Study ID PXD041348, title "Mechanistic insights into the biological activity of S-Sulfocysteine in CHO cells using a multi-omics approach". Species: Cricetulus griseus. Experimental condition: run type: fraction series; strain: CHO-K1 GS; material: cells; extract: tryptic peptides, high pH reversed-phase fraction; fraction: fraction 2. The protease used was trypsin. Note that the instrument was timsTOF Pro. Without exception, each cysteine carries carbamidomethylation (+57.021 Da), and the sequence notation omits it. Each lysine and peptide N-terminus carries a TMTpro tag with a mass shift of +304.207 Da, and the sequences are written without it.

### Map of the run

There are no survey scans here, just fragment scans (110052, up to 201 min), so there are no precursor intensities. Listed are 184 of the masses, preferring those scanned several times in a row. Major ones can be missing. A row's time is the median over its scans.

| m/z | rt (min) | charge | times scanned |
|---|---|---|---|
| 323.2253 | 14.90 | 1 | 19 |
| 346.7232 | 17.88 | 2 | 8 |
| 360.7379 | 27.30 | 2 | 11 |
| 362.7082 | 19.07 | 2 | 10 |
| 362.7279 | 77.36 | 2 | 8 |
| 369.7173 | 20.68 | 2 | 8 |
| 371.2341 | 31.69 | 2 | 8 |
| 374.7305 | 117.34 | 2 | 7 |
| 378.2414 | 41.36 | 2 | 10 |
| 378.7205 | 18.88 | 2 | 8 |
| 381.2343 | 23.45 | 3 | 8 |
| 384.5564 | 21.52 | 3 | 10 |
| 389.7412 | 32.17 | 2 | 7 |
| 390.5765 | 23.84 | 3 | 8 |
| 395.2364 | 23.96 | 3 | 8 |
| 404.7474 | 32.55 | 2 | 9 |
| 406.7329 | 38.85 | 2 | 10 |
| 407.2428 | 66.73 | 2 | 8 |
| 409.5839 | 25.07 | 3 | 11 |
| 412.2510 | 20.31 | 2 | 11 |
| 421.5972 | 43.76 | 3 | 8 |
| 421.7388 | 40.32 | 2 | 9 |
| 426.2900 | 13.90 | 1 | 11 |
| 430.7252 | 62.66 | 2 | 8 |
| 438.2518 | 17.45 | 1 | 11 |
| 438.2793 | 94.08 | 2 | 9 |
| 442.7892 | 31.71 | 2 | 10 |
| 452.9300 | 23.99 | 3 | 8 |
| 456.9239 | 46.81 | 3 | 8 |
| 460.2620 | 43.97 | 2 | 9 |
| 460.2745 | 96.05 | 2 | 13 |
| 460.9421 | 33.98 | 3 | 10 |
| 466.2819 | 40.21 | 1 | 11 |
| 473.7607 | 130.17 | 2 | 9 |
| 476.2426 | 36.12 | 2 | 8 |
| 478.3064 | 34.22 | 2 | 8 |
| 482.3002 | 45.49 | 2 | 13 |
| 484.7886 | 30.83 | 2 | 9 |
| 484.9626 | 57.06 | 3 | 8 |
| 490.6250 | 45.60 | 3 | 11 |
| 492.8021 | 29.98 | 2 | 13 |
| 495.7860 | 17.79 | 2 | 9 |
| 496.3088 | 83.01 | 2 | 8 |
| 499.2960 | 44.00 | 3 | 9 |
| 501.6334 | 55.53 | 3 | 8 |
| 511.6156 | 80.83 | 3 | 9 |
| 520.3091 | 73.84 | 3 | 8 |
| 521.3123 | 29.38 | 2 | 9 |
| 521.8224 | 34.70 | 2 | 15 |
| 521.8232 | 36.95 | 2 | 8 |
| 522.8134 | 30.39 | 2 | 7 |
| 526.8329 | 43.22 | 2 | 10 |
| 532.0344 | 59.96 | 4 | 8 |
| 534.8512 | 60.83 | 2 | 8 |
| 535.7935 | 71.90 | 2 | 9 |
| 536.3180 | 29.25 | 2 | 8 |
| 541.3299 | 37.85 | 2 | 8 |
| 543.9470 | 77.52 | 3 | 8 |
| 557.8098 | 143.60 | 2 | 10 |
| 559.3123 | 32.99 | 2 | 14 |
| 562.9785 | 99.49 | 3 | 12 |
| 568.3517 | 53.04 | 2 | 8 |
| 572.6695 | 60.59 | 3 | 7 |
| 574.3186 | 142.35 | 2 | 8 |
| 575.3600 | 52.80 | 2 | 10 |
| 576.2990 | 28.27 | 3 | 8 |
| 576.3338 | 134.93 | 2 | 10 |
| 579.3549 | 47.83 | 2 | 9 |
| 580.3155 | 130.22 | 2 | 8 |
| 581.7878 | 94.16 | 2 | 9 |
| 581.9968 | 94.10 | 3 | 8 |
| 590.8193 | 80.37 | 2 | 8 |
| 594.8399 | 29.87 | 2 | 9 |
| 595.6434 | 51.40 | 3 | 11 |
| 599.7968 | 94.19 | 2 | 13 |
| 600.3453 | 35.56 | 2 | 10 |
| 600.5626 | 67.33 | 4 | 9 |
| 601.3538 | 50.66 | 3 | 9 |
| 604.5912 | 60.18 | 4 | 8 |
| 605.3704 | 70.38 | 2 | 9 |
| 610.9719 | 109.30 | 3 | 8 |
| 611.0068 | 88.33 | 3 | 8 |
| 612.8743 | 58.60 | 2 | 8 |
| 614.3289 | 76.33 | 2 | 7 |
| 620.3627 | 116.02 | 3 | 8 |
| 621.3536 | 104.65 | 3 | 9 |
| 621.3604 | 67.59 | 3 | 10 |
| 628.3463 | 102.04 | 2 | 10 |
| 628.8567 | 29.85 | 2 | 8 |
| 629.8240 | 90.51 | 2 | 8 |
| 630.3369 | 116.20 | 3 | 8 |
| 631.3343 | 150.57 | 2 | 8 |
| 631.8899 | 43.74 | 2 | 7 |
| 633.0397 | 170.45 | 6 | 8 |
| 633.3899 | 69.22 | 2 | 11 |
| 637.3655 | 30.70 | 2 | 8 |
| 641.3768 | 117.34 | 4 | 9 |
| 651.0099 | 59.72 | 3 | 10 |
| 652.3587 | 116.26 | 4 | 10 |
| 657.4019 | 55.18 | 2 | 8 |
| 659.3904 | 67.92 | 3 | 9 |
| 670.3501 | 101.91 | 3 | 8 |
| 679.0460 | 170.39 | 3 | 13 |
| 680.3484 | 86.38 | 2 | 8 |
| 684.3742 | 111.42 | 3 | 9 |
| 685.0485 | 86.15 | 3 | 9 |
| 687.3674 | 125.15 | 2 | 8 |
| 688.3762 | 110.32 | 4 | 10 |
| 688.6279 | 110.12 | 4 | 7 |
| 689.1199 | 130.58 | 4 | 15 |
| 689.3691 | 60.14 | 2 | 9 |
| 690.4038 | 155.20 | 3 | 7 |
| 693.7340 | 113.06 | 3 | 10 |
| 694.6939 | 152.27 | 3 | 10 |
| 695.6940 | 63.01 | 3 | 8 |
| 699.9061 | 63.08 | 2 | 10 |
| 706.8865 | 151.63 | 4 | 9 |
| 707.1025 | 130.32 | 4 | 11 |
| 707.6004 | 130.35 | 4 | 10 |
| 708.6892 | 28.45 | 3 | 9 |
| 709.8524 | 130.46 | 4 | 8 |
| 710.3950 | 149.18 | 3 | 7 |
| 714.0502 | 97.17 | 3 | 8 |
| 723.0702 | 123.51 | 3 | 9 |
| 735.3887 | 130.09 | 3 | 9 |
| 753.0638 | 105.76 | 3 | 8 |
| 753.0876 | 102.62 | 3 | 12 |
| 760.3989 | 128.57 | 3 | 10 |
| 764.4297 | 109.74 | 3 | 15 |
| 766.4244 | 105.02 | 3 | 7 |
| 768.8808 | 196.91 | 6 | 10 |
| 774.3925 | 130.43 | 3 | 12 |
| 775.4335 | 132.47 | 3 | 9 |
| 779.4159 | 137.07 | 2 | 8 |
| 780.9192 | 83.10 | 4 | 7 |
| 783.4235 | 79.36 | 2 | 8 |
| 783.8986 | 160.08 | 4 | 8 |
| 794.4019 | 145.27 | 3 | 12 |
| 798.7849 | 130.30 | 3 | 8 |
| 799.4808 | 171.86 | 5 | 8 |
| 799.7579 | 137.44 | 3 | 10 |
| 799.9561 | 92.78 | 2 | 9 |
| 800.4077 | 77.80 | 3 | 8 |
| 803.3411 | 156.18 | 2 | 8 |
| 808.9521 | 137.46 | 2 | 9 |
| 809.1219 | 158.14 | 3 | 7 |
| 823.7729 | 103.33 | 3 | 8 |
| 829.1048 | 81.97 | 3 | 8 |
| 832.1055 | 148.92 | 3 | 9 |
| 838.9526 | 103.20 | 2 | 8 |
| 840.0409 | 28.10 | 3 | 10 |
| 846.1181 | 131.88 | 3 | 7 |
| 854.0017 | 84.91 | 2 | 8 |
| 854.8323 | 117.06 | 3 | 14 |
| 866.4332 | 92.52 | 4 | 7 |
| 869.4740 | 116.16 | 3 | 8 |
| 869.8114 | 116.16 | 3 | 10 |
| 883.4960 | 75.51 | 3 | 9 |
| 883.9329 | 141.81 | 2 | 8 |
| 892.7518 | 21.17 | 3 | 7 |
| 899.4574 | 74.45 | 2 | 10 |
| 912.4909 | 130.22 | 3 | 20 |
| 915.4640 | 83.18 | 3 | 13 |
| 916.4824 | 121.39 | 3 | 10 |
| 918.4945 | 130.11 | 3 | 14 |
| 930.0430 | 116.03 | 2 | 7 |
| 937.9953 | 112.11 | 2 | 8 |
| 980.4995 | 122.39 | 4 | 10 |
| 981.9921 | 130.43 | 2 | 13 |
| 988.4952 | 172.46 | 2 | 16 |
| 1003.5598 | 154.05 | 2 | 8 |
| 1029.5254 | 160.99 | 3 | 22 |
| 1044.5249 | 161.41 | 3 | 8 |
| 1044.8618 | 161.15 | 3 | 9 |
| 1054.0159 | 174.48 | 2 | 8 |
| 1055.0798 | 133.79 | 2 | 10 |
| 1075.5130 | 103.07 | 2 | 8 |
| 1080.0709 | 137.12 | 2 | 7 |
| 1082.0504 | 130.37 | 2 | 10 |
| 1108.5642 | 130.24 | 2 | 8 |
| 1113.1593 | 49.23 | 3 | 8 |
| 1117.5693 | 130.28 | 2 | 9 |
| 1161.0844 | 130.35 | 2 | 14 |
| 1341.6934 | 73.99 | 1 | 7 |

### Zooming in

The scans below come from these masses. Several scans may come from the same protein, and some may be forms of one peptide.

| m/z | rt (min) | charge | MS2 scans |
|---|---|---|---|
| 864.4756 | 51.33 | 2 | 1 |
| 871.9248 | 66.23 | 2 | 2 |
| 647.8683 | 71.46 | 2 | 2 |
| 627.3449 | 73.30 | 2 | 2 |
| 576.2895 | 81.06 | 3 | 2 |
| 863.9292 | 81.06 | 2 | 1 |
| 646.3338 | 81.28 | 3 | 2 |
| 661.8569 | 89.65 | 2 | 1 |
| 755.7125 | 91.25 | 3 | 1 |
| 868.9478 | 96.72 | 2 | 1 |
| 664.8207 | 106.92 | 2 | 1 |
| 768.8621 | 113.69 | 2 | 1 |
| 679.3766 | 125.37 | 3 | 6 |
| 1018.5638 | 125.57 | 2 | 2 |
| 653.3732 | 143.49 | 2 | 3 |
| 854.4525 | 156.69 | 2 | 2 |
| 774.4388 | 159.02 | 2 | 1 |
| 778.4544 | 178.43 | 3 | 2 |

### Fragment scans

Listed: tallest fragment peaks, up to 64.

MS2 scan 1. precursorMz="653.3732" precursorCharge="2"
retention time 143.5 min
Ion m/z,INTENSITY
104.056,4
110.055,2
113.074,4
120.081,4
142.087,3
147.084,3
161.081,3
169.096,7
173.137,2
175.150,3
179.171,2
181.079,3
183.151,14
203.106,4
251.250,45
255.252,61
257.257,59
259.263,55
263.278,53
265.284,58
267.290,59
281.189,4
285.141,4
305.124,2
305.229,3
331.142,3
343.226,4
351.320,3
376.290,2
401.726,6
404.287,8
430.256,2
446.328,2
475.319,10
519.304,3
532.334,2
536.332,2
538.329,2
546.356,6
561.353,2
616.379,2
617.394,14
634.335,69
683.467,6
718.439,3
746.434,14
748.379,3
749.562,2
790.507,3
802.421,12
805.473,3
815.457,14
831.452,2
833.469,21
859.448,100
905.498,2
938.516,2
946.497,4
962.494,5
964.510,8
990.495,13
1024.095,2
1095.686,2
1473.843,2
Marked peaks:
- a1, 376.290
- b1, 404.287
- b2, 475.319
- b3, 546.356
- b4, 617.394
- a5, 718.439
- b5, 746.434
- a6, 805.473
- b6-H2O, 815.457
- b6, 833.469
- b7-H2O, 946.497
- b7, 964.510
Suggested sequence: VAAAESMPLL
Estimated probability: 85%
Source protein: Importin-5 (Ipo5, A0A9J7F3T2)

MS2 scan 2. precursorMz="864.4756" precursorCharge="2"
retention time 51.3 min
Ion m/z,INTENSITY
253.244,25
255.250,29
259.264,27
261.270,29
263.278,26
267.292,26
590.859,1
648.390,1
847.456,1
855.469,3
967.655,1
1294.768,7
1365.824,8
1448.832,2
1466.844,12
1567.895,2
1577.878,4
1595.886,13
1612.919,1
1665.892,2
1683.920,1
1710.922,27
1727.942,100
Marked peaks:
- b5++, 590.859
- prec-H2O++, 855.469
- b6, 1294.768
- b7, 1365.824
- b8-H2O, 1448.832
- b8, 1466.844
- a9, 1567.895
- b9-H2O, 1577.878
- b9, 1595.886
- prec, 1727.942
Suggested sequence: TKENVNATEN
Estimated probability: 85%
Source protein: Importin-5 (Ipo5, A0A9J7F3T2)

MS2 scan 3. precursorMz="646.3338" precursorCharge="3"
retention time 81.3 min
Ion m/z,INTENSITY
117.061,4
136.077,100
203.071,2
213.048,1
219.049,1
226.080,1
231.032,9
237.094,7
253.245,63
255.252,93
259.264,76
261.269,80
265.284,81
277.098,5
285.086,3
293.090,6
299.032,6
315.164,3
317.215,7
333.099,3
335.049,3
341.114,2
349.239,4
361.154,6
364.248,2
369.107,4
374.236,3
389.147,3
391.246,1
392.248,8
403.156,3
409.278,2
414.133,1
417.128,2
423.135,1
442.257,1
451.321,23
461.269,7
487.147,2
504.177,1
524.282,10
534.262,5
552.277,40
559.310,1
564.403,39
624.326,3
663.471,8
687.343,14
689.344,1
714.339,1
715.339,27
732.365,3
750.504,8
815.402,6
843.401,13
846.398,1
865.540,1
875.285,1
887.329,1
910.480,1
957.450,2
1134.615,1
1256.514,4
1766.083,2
Marked peaks:
- imm Y, 136.077
- a1, 364.248
- b1, 392.248
- y1, 451.321
- a2, 524.282
- b2-H2O, 534.262
- b2, 552.277
- y2, 564.403
- y3, 663.471
- a3, 687.343
- b3, 715.339
- y4, 750.504
- a4, 815.402
- b4, 843.401
- y5, 865.540
- b5, 957.450
- b8-H2O, 1256.514
Suggested sequence: SCYQNDDSVLK
Estimated probability: 99%
Source protein: Importin-5 (Ipo5, A0A9J7F3T2)

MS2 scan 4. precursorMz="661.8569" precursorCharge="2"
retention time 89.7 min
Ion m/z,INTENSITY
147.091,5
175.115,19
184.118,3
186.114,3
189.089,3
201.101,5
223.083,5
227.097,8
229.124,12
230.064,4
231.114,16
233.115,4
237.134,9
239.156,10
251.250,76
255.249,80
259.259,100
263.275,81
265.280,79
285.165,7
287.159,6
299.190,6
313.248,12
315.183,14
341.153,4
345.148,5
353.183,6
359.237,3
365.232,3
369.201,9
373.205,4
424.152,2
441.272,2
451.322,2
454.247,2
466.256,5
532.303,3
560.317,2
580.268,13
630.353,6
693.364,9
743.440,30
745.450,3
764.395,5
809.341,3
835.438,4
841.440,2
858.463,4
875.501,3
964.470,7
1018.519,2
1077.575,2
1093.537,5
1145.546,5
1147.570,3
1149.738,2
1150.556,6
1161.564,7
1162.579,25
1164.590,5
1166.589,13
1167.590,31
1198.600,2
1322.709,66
Marked peaks:
- y3, 359.237
- b2, 580.268
- y6, 630.353
- b3, 693.364
- y7, 743.440
- b4, 764.395
- b5, 835.438
- y8-NH3, 841.440
- y8, 858.463
- b6, 964.470
- b7, 1077.575
- prec, 1322.709
Suggested sequence: CDIAAELAR
Estimated probability: 90%
Source protein: Importin-5 (Ipo5, A0A9J7F3T2)

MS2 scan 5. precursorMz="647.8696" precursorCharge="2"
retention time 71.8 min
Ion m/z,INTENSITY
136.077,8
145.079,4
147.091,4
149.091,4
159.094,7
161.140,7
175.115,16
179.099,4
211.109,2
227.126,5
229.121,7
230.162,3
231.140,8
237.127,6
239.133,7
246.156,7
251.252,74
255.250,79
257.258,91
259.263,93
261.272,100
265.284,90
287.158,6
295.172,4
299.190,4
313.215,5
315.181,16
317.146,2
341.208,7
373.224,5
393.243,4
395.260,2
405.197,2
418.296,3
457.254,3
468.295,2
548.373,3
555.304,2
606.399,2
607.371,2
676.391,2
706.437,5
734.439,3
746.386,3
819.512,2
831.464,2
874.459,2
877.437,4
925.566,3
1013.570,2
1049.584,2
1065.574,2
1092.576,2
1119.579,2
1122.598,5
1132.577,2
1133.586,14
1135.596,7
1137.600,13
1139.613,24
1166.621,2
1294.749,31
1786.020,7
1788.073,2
Marked peaks:
- y2, 246.156
- b1, 418.296
- a4, 706.437
- b4, 734.439
- y8, 877.437
- b7, 1049.584
Suggested sequence: LSTQLSDAR
Estimated probability: 50%
Source protein: CUE domain containing 2 (Cuedc2, A0A061IC25), if the peptide is right

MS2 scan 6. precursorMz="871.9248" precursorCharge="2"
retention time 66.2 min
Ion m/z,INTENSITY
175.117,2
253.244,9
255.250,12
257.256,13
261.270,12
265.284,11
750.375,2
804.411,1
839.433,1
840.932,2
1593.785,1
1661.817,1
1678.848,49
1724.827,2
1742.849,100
Marked peaks:
- y1, 175.117
- b4, 750.375
- prec, 1742.849
Suggested sequence: LCGDTTLNNM(+15.99)QR
Estimated probability: 60%
Source protein: Importin-5 (Ipo5, A0A9J7F3T2), if the peptide is right

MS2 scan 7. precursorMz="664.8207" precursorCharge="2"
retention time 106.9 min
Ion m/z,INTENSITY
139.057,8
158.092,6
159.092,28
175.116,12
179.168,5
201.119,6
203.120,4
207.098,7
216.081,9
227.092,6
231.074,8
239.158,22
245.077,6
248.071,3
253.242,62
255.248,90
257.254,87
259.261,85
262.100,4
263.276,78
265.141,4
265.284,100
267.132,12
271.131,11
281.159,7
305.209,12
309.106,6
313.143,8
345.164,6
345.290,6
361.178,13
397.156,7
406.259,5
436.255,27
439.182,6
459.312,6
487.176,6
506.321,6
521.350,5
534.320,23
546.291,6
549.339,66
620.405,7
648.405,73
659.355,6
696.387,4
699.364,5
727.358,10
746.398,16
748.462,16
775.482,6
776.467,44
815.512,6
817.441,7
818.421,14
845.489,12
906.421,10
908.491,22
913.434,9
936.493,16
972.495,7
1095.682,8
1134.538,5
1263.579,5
Marked peaks:
- y2-NH3, 245.077
- y2, 262.100
- b1, 436.255
- a2, 521.350
- b2, 549.339
- a3, 620.405
- b3, 648.405
- b4, 776.467
- b5, 936.493
Suggested sequence: MLVQCMQD
Estimated probability: 98%
Source protein: Importin-5 (Ipo5, A0A9J7F3T2)

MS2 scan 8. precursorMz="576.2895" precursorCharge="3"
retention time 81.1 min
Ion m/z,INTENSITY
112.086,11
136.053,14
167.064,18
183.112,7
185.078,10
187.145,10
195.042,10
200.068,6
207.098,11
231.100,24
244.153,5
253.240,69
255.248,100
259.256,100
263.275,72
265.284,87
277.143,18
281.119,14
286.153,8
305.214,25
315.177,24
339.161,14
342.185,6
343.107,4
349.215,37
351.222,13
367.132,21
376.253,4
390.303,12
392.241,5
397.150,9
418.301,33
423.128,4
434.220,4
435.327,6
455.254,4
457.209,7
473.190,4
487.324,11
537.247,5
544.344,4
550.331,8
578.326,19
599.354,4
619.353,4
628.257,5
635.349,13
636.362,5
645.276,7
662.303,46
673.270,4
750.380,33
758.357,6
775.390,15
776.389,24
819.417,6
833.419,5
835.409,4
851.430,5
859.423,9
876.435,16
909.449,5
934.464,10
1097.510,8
Marked peaks:
- imm R-NH3, 112.086
- y2-NH3, 286.153
- cleaved tag, 305.214
- a1, 390.303
- b1, 418.301
- y3, 434.220
- a2, 550.331
- b2, 578.326
- b3, 635.349
- y5-NH3, 645.276
- y5, 662.303
- b4, 750.380
- y6-NH3, 758.357
- y6, 775.390
- b5-H2O, 833.419
- b5, 851.430
- y7-NH3, 859.423
- y7, 876.435
- b6-H2O, 934.464
Suggested sequence: LCGDTTLNNMQR
Estimated probability: 99%
Source protein: Importin-5 (Ipo5, A0A9J7F3T2)

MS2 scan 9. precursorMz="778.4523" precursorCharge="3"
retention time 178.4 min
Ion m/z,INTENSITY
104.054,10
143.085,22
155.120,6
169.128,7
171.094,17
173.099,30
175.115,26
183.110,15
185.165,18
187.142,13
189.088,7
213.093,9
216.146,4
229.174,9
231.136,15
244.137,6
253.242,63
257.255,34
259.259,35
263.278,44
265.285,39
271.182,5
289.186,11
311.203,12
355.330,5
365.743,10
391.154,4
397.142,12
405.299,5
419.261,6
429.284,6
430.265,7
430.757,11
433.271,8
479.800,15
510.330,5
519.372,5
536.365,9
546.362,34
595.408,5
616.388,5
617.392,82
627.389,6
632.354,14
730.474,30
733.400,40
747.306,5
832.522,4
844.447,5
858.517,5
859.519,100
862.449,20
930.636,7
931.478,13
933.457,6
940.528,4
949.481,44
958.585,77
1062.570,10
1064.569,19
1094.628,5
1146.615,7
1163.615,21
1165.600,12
Marked peaks:
- imm M, 104.054
- b1, 433.271
- b2, 546.362
- b3, 617.392
- y6, 632.354
- b4, 730.474
- y7, 733.400
- y8-H2O, 844.447
- b5, 859.519
- y8, 862.449
- y9-H2O, 931.478
- y9, 949.481
- b6, 958.585
- y10, 1062.570
- y11, 1163.615
Suggested sequence: QLALEVIVTLSETAAAMLR
Estimated probability: 99%
Source protein: Importin-5 (Ipo5, A0A9J7F3T2)

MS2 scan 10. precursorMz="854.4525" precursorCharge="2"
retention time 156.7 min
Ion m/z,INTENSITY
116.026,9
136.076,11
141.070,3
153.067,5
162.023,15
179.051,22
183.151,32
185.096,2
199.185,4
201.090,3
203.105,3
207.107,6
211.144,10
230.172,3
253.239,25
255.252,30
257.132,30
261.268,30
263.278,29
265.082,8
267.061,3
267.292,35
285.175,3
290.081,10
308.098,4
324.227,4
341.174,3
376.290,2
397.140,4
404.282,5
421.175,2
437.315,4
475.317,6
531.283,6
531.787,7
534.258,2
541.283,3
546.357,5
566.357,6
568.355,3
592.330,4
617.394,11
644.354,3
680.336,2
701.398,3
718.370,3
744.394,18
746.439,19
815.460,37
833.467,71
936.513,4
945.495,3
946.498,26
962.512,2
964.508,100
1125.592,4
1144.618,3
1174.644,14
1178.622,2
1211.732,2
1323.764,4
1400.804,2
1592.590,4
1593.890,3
Compared with scan 1, the neutral mass is about 402.16 Da heavier. Recurring here: that scan's b1, b2, b3, b4, b5, b6 and b7.
Marked peaks:
- y1, 179.051
- internal PL, 211.144
- y2-H2O, 290.081
- internal PLL, 324.227
- a1, 376.290
- b1, 404.282
- y3, 421.175
- internal PLLL, 437.315
- b2, 475.317
- y4, 534.258
- b3, 546.357
- internal PLLLE, 566.357
- b4, 617.394
- y6, 744.394
- b5, 746.439
- b6-H2O, 815.460
- b6, 833.467
- a7, 936.513
- b7-H2O, 946.498
- b7, 964.508
- b9, 1174.644
- b11, 1400.804
Suggested sequence: VAAAESMPLLLEC
Estimated probability: 99%
Source protein: Importin-5 (Ipo5, A0A9J7F3T2)

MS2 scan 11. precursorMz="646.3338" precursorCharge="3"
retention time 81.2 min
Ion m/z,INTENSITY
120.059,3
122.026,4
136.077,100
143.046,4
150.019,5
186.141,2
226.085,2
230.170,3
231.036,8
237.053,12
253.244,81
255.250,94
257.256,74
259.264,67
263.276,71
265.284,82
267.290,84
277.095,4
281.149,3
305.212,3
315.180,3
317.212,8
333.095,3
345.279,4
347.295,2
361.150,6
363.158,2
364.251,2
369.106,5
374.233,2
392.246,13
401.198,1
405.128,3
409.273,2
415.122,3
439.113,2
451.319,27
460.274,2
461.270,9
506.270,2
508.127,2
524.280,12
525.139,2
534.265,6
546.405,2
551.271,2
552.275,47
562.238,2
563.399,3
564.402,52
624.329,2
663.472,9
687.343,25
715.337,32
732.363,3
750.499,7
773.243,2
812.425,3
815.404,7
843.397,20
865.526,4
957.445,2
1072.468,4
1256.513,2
Same precursor as scan 3 and at about the same time. Recurring here: scan 3's b3, b4, b5, y1, y2, y3, y4 and y5.
Marked peaks:
- imm Y, 136.077
- cleaved tag, 305.212
- a1, 364.251
- b1, 392.246
- y1, 451.319
- a2, 524.280
- b2-H2O, 534.265
- b2, 552.275
- y2, 564.402
- y3, 663.472
- a3, 687.343
- b3, 715.337
- y4, 750.499
- a4, 815.404
- b4, 843.397
- y5, 865.526
- b5, 957.445
- b6, 1072.468
- b8-H2O, 1256.513
Suggested sequence: SCYQNDDSVLK
Estimated probability: 99%
Source protein: Importin-5 (Ipo5, A0A9J7F3T2)

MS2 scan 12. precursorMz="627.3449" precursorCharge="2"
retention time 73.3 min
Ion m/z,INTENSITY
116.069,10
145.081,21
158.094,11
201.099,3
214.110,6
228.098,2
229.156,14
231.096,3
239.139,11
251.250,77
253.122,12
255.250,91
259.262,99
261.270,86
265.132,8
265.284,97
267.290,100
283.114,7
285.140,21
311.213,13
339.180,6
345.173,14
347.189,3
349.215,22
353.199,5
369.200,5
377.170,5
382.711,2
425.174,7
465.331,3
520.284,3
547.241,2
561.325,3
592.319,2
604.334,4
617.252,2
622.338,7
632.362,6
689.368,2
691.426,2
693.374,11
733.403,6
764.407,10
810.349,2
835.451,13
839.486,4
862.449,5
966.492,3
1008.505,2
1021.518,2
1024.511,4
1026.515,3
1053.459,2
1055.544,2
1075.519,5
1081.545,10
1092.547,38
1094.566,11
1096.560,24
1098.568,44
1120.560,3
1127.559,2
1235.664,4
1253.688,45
Against scan 9, the neutral mass is about 1079.66 Da lighter. Shared peaks include that scan's y6, y7 and y8.
Marked peaks:
- y1-NH3, 158.094
- y5, 561.325
- b3-H2O, 604.334
- b3, 622.338
- y6, 632.362
- b4, 693.374
- y7, 733.403
- b5, 764.407
- b6, 835.451
- y8, 862.449
- b7, 966.492
- prec, 1253.688
Suggested sequence: SETAAAMLR
Estimated probability: 90%
Source protein: Importin-5 (Ipo5, A0A9J7F3T2)

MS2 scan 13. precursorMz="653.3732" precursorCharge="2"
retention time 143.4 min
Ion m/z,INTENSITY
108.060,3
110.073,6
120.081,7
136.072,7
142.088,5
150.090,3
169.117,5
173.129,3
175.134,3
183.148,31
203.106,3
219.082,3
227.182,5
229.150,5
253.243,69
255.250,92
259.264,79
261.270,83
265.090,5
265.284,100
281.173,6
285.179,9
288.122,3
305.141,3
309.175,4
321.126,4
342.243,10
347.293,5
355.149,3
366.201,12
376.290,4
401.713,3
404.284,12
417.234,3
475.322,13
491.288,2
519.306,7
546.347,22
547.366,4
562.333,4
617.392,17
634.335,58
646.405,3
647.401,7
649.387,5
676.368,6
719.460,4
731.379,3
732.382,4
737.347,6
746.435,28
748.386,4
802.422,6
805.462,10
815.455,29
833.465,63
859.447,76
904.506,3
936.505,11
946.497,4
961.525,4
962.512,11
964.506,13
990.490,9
The same precursor as scan 1 and at about the same time. Recurring here: that scan's b1, b2, b3, b4, b5, b6 and b7.
Marked peaks:
- y3, 342.243
- a1, 376.290
- b1, 404.284
- b2, 475.322
- b3, 546.347
- b4, 617.392
- b5, 746.435
- b6-H2O, 815.455
- b6, 833.465
- b7-H2O, 946.497
- b7, 964.506
Suggested sequence: VAAAESMPLL
Estimated probability: 99%
Source protein: Importin-5 (Ipo5, A0A9J7F3T2)

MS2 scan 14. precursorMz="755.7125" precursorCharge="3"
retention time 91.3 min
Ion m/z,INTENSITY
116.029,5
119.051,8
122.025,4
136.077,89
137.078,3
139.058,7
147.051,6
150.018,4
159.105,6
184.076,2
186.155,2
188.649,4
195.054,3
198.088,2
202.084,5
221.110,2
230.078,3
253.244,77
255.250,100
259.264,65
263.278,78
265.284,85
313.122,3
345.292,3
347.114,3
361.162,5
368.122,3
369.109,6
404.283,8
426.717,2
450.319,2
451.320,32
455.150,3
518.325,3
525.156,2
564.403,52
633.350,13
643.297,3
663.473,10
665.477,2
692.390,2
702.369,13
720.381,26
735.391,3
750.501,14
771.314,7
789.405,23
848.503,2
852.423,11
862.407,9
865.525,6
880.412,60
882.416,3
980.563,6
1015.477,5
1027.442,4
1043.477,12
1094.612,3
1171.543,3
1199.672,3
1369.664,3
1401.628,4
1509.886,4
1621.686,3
Against scan 3, the neutral mass is about 328.14 Da heavier. The peaks in common include that scan's y1, y2, y3, y4 and y5. Moved by the same mass: that scan's b1 to 720.381 (b4 here), b2 to 880.412 (b5 here), b3 to 1043.477 (b6 here), b4 to 1171.543 (b7 here).
Marked peaks:
- imm Y, 136.077
- b1, 404.283
- y1, 451.320
- b2, 518.325
- y2, 564.403
- b3, 633.350
- y3, 663.473
- a4, 692.390
- b4-H2O, 702.369
- b4, 720.381
- y4, 750.501
- y5-NH3, 848.503
- a5, 852.423
- b5-H2O, 862.407
- y5, 865.525
- b5, 880.412
- y6, 980.563
- a6, 1015.477
- b6, 1043.477
- y7, 1094.612
- b7, 1171.543
Suggested sequence: VNDSCYQNDDSVLK
Estimated probability: 99%
Source protein: Importin-5 (Ipo5, A0A9J7F3T2)

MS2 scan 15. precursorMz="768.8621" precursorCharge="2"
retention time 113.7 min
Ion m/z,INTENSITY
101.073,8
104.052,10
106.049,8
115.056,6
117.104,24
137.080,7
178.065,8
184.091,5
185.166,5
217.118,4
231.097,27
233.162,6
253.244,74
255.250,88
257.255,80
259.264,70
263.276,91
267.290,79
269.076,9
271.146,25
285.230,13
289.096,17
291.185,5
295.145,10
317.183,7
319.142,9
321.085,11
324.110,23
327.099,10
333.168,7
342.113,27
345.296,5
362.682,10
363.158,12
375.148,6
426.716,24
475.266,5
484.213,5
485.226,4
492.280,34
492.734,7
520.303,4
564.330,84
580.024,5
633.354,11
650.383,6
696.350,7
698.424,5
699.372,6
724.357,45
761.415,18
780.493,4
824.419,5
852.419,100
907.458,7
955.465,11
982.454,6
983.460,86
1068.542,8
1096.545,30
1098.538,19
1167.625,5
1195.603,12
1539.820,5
Marked peaks:
- imm M, 104.052
- y2, 342.113
- b3, 564.330
- b4, 724.357
- a5, 824.419
- b5, 852.419
- a6, 955.465
- b6, 983.460
- a7, 1068.542
- b7, 1096.545
- b8, 1195.603
Suggested sequence: STACQMLVCY
Estimated probability: 99%
Source protein: Importin-5 (Ipo5, A0A9J7F3T2)

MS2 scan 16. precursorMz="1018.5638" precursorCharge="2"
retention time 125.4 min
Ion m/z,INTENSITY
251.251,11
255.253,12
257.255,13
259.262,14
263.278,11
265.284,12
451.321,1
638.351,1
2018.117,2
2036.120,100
Marked peaks:
- y1, 451.321
- b3, 638.351
- prec, 2036.120
Suggested sequence: EGFVEYTEQVVK
Estimated probability: 60%
Source protein: Importin-5 (Ipo5, A0A9J7F3T2), if the peptide is right

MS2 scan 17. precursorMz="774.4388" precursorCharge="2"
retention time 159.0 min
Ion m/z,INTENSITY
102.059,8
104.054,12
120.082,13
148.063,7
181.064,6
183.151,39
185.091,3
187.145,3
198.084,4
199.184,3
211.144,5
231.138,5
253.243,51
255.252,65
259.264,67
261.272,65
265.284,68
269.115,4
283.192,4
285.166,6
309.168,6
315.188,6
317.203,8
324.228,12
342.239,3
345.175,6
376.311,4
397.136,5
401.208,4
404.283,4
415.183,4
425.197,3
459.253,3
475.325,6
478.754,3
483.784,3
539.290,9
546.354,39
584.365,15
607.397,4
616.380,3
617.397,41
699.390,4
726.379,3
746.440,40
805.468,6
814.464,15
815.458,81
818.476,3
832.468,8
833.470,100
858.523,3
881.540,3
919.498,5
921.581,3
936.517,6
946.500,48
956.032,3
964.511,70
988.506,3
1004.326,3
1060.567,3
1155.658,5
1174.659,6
Relative to scan 10, the neutral mass is about 160.03 Da lighter. Shared peaks include scan 10's b1, b2, b3, b4, b5, b6, b7 and b9. Shifted by that mass: that scan's y6 to 584.365 (y5 here).
Marked peaks:
- imm M, 104.054
- y1, 148.063
- internal PL-CO, 183.151
- internal PL, 211.144
- internal PLL, 324.228
- b1, 404.283
- b2, 475.325
- b3, 546.354
- y5, 584.365
- b4, 617.397
- b5, 746.440
- b6-H2O, 815.458
- b6, 833.470
- a7, 936.517
- b7-H2O, 946.500
- b7, 964.511
- b9, 1174.659
Suggested sequence: VAAAESMPLLLE
Estimated probability: 99%
Source protein: Importin-5 (Ipo5, A0A9J7F3T2)

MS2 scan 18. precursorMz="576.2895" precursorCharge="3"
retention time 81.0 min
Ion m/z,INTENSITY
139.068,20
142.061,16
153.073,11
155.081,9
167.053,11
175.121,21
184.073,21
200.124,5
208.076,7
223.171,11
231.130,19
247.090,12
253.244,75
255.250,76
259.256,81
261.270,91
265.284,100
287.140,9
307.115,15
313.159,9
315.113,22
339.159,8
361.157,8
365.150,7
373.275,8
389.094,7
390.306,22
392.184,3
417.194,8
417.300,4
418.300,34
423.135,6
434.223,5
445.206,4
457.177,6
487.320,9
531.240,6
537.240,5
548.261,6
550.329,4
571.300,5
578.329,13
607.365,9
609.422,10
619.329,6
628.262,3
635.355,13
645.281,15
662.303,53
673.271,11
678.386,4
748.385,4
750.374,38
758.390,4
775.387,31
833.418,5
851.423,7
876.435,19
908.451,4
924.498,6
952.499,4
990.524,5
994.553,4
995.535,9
The same precursor as scan 8 and at about the same time. Recurring here: that scan's b2, b3, b4, b5, y3, y5, y6 and y7.
Marked peaks:
- y1, 175.121
- a1, 390.306
- y3-NH3, 417.194
- b1, 418.300
- y3, 434.223
- y4-NH3, 531.240
- y4, 548.261
- a2, 550.329
- b2, 578.329
- a3, 607.365
- b3, 635.355
- y5-NH3, 645.281
- y5, 662.303
- b4, 750.374
- y6, 775.387
- b5-H2O, 833.418
- b5, 851.423
- y7, 876.435
Suggested sequence: LCGDTTLNNMQR
Estimated probability: 99%
Source protein: Importin-5 (Ipo5, A0A9J7F3T2)

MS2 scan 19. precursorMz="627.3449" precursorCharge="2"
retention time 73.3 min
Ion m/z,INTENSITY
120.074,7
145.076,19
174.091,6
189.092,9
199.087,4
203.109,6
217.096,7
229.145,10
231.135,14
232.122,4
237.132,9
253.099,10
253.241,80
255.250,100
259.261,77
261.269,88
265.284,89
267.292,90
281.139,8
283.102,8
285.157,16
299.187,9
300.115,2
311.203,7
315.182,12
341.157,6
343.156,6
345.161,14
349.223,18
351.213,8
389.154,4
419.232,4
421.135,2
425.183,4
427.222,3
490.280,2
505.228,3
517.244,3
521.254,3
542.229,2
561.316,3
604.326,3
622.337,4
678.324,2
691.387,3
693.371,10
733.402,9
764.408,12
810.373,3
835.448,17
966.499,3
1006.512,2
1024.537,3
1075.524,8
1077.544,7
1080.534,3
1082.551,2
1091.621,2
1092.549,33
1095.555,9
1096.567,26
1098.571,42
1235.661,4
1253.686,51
Same precursor as scan 12 and at about the same time. Recurring here: that scan's b3, b4, b5, b6, b7, y5 and y7.
Marked peaks:
- y4-NH3++, 237.132
- y4, 490.280
- y5, 561.316
- b3-H2O, 604.326
- b3, 622.337
- b4, 693.371
- y7, 733.402
- b5, 764.408
- b6, 835.448
- b7, 966.499
- prec, 1253.686
Suggested sequence: SETAAAMLR
Estimated probability: 80%
Source protein: Importin-5 (Ipo5, A0A9J7F3T2), if the peptide is right

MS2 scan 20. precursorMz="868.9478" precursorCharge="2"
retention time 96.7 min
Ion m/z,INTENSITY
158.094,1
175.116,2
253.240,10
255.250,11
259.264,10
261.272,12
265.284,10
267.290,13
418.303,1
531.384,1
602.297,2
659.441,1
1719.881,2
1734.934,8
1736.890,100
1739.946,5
Marked peaks:
- y1-NH3, 158.094
- y1, 175.116
- b1, 418.303
- b2, 531.384
- y5, 602.297
- b3, 659.441
- prec, 1736.890
Suggested sequence: LLQTMEDQGNQR
Estimated probability: 90%
Source protein: Importin-5 (Ipo5, A0A9J7F3T2)

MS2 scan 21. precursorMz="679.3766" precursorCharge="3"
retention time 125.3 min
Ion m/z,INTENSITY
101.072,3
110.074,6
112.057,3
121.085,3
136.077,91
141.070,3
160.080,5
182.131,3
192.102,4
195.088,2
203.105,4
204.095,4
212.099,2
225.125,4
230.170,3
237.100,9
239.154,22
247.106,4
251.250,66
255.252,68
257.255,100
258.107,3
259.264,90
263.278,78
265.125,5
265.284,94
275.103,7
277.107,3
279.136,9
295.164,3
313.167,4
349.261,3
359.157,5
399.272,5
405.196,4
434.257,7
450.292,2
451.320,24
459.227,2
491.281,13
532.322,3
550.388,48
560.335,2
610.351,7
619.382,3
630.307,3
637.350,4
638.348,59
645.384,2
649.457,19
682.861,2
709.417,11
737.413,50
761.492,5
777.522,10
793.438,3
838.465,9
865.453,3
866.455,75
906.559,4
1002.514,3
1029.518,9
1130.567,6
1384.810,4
Marked peaks:
- imm Q, 101.072
- imm Y, 136.077
- internal TEQ, 359.157
- b1, 434.257
- y1, 451.320
- b2, 491.281
- y2, 550.388
- a3, 610.351
- b3, 638.348
- y3, 649.457
- a4, 709.417
- b4, 737.413
- y4, 777.522
- a5, 838.465
- b5, 866.455
- y5, 906.559
- b6, 1029.518
- b7, 1130.567
Suggested sequence: EGFVEYTEQVVK
Estimated probability: 99%
Source protein: Importin-5 (Ipo5, A0A9J7F3T2)

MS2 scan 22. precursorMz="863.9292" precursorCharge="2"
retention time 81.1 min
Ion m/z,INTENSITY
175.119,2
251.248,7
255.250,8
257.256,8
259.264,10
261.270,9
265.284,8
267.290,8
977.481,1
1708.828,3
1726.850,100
Marked peaks:
- y1, 175.119
- y8, 977.481
- prec, 1726.850
Suggested sequence: LCGDTTLNNMQR
Estimated probability: 60%
Source protein: Importin-5 (Ipo5, A0A9J7F3T2), if the peptide is right

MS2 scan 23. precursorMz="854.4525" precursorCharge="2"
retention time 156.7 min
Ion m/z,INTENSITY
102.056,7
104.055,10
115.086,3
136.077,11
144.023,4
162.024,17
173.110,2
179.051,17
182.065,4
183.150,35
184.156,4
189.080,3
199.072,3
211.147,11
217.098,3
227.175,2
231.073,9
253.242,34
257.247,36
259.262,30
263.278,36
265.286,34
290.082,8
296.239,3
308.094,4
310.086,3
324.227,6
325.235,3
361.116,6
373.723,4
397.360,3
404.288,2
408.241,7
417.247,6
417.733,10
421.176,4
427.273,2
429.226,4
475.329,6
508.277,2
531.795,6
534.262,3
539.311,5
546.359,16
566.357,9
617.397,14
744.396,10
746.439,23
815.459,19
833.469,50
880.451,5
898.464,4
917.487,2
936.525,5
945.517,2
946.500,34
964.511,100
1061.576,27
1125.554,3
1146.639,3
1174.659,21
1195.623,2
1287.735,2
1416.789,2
Same precursor as scan 10 and at about the same time. Shared peaks include that scan's b5, b6, b7, b9, y1, y3, y4 and y6.
Marked peaks:
- imm E, 102.056
- imm M, 104.055
- y1, 179.051
- internal PL-CO, 183.150
- internal PL, 211.147
- internal LL, 227.175
- y2-H2O, 290.082
- y2, 308.094
- internal PLL, 324.227
- b1, 404.288
- y3, 421.176
- b2, 475.329
- y4, 534.262
- b3, 546.359
- internal PLLLE, 566.357
- b4, 617.397
- y6, 744.396
- b5, 746.439
- b6-H2O, 815.459
- b6, 833.469
- a7, 936.525
- b7-H2O, 946.500
- b7, 964.511
- b8, 1061.576
- b9, 1174.659
- b10, 1287.735
Suggested sequence: VAAAESMPLLLEC
Estimated probability: 99%
Source protein: Importin-5 (Ipo5, A0A9J7F3T2)

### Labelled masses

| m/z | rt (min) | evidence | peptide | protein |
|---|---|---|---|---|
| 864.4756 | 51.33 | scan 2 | TKENVNATEN | Ipo5 |
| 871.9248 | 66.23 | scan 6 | LCGDTTLNNM(+15.99)QR (uncertain) | Ipo5, if the peptide is right |
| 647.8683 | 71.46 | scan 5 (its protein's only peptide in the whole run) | LSTQLSDAR (only a guess) | Cuedc2, if the peptide is right (rests on one peptide) |
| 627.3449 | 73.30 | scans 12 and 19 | SETAAAMLR | Ipo5 |
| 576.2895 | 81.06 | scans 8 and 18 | LCGDTTLNNMQR | Ipo5 |
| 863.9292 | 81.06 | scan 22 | LCGDTTLNNMQR (uncertain) | Ipo5, if the peptide is right |
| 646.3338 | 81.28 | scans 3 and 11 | SCYQNDDSVLK | Ipo5 |
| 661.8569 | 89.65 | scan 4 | CDIAAELAR | Ipo5 |
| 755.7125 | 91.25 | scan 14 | VNDSCYQNDDSVLK | Ipo5 |
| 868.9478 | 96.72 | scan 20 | LLQTMEDQGNQR | Ipo5 |
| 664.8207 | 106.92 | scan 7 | MLVQCMQD | Ipo5 |
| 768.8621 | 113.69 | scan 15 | STACQMLVCY | Ipo5 |
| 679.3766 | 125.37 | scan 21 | EGFVEYTEQVVK | Ipo5 |
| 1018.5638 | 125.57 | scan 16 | EGFVEYTEQVVK (uncertain) | Ipo5, if the peptide is right |
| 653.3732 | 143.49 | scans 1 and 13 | VAAAESMPLL | Ipo5 |
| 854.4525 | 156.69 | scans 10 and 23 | VAAAESMPLLLEC | Ipo5 |
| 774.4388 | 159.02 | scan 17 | VAAAESMPLLLE | Ipo5 |
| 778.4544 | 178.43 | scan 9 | QLALEVIVTLSETAAAMLR | Ipo5 |

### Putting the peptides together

- Scans 1, 2, 3, 4, 7, 8, 9, 10, 11, 12, 13, 14, 15, 17, 18, 20, 21 and 23: 14 peptides of Importin-5 (Ipo5, A0A9J7F3T2). These scans cover residues 82-90, 148-155, 197-210, 237-267, 418-429, 651-660, 666-677, 693-705 and 934-943 of its 1069 residues. Scans 6, 16, 19 and 22 may belong here too.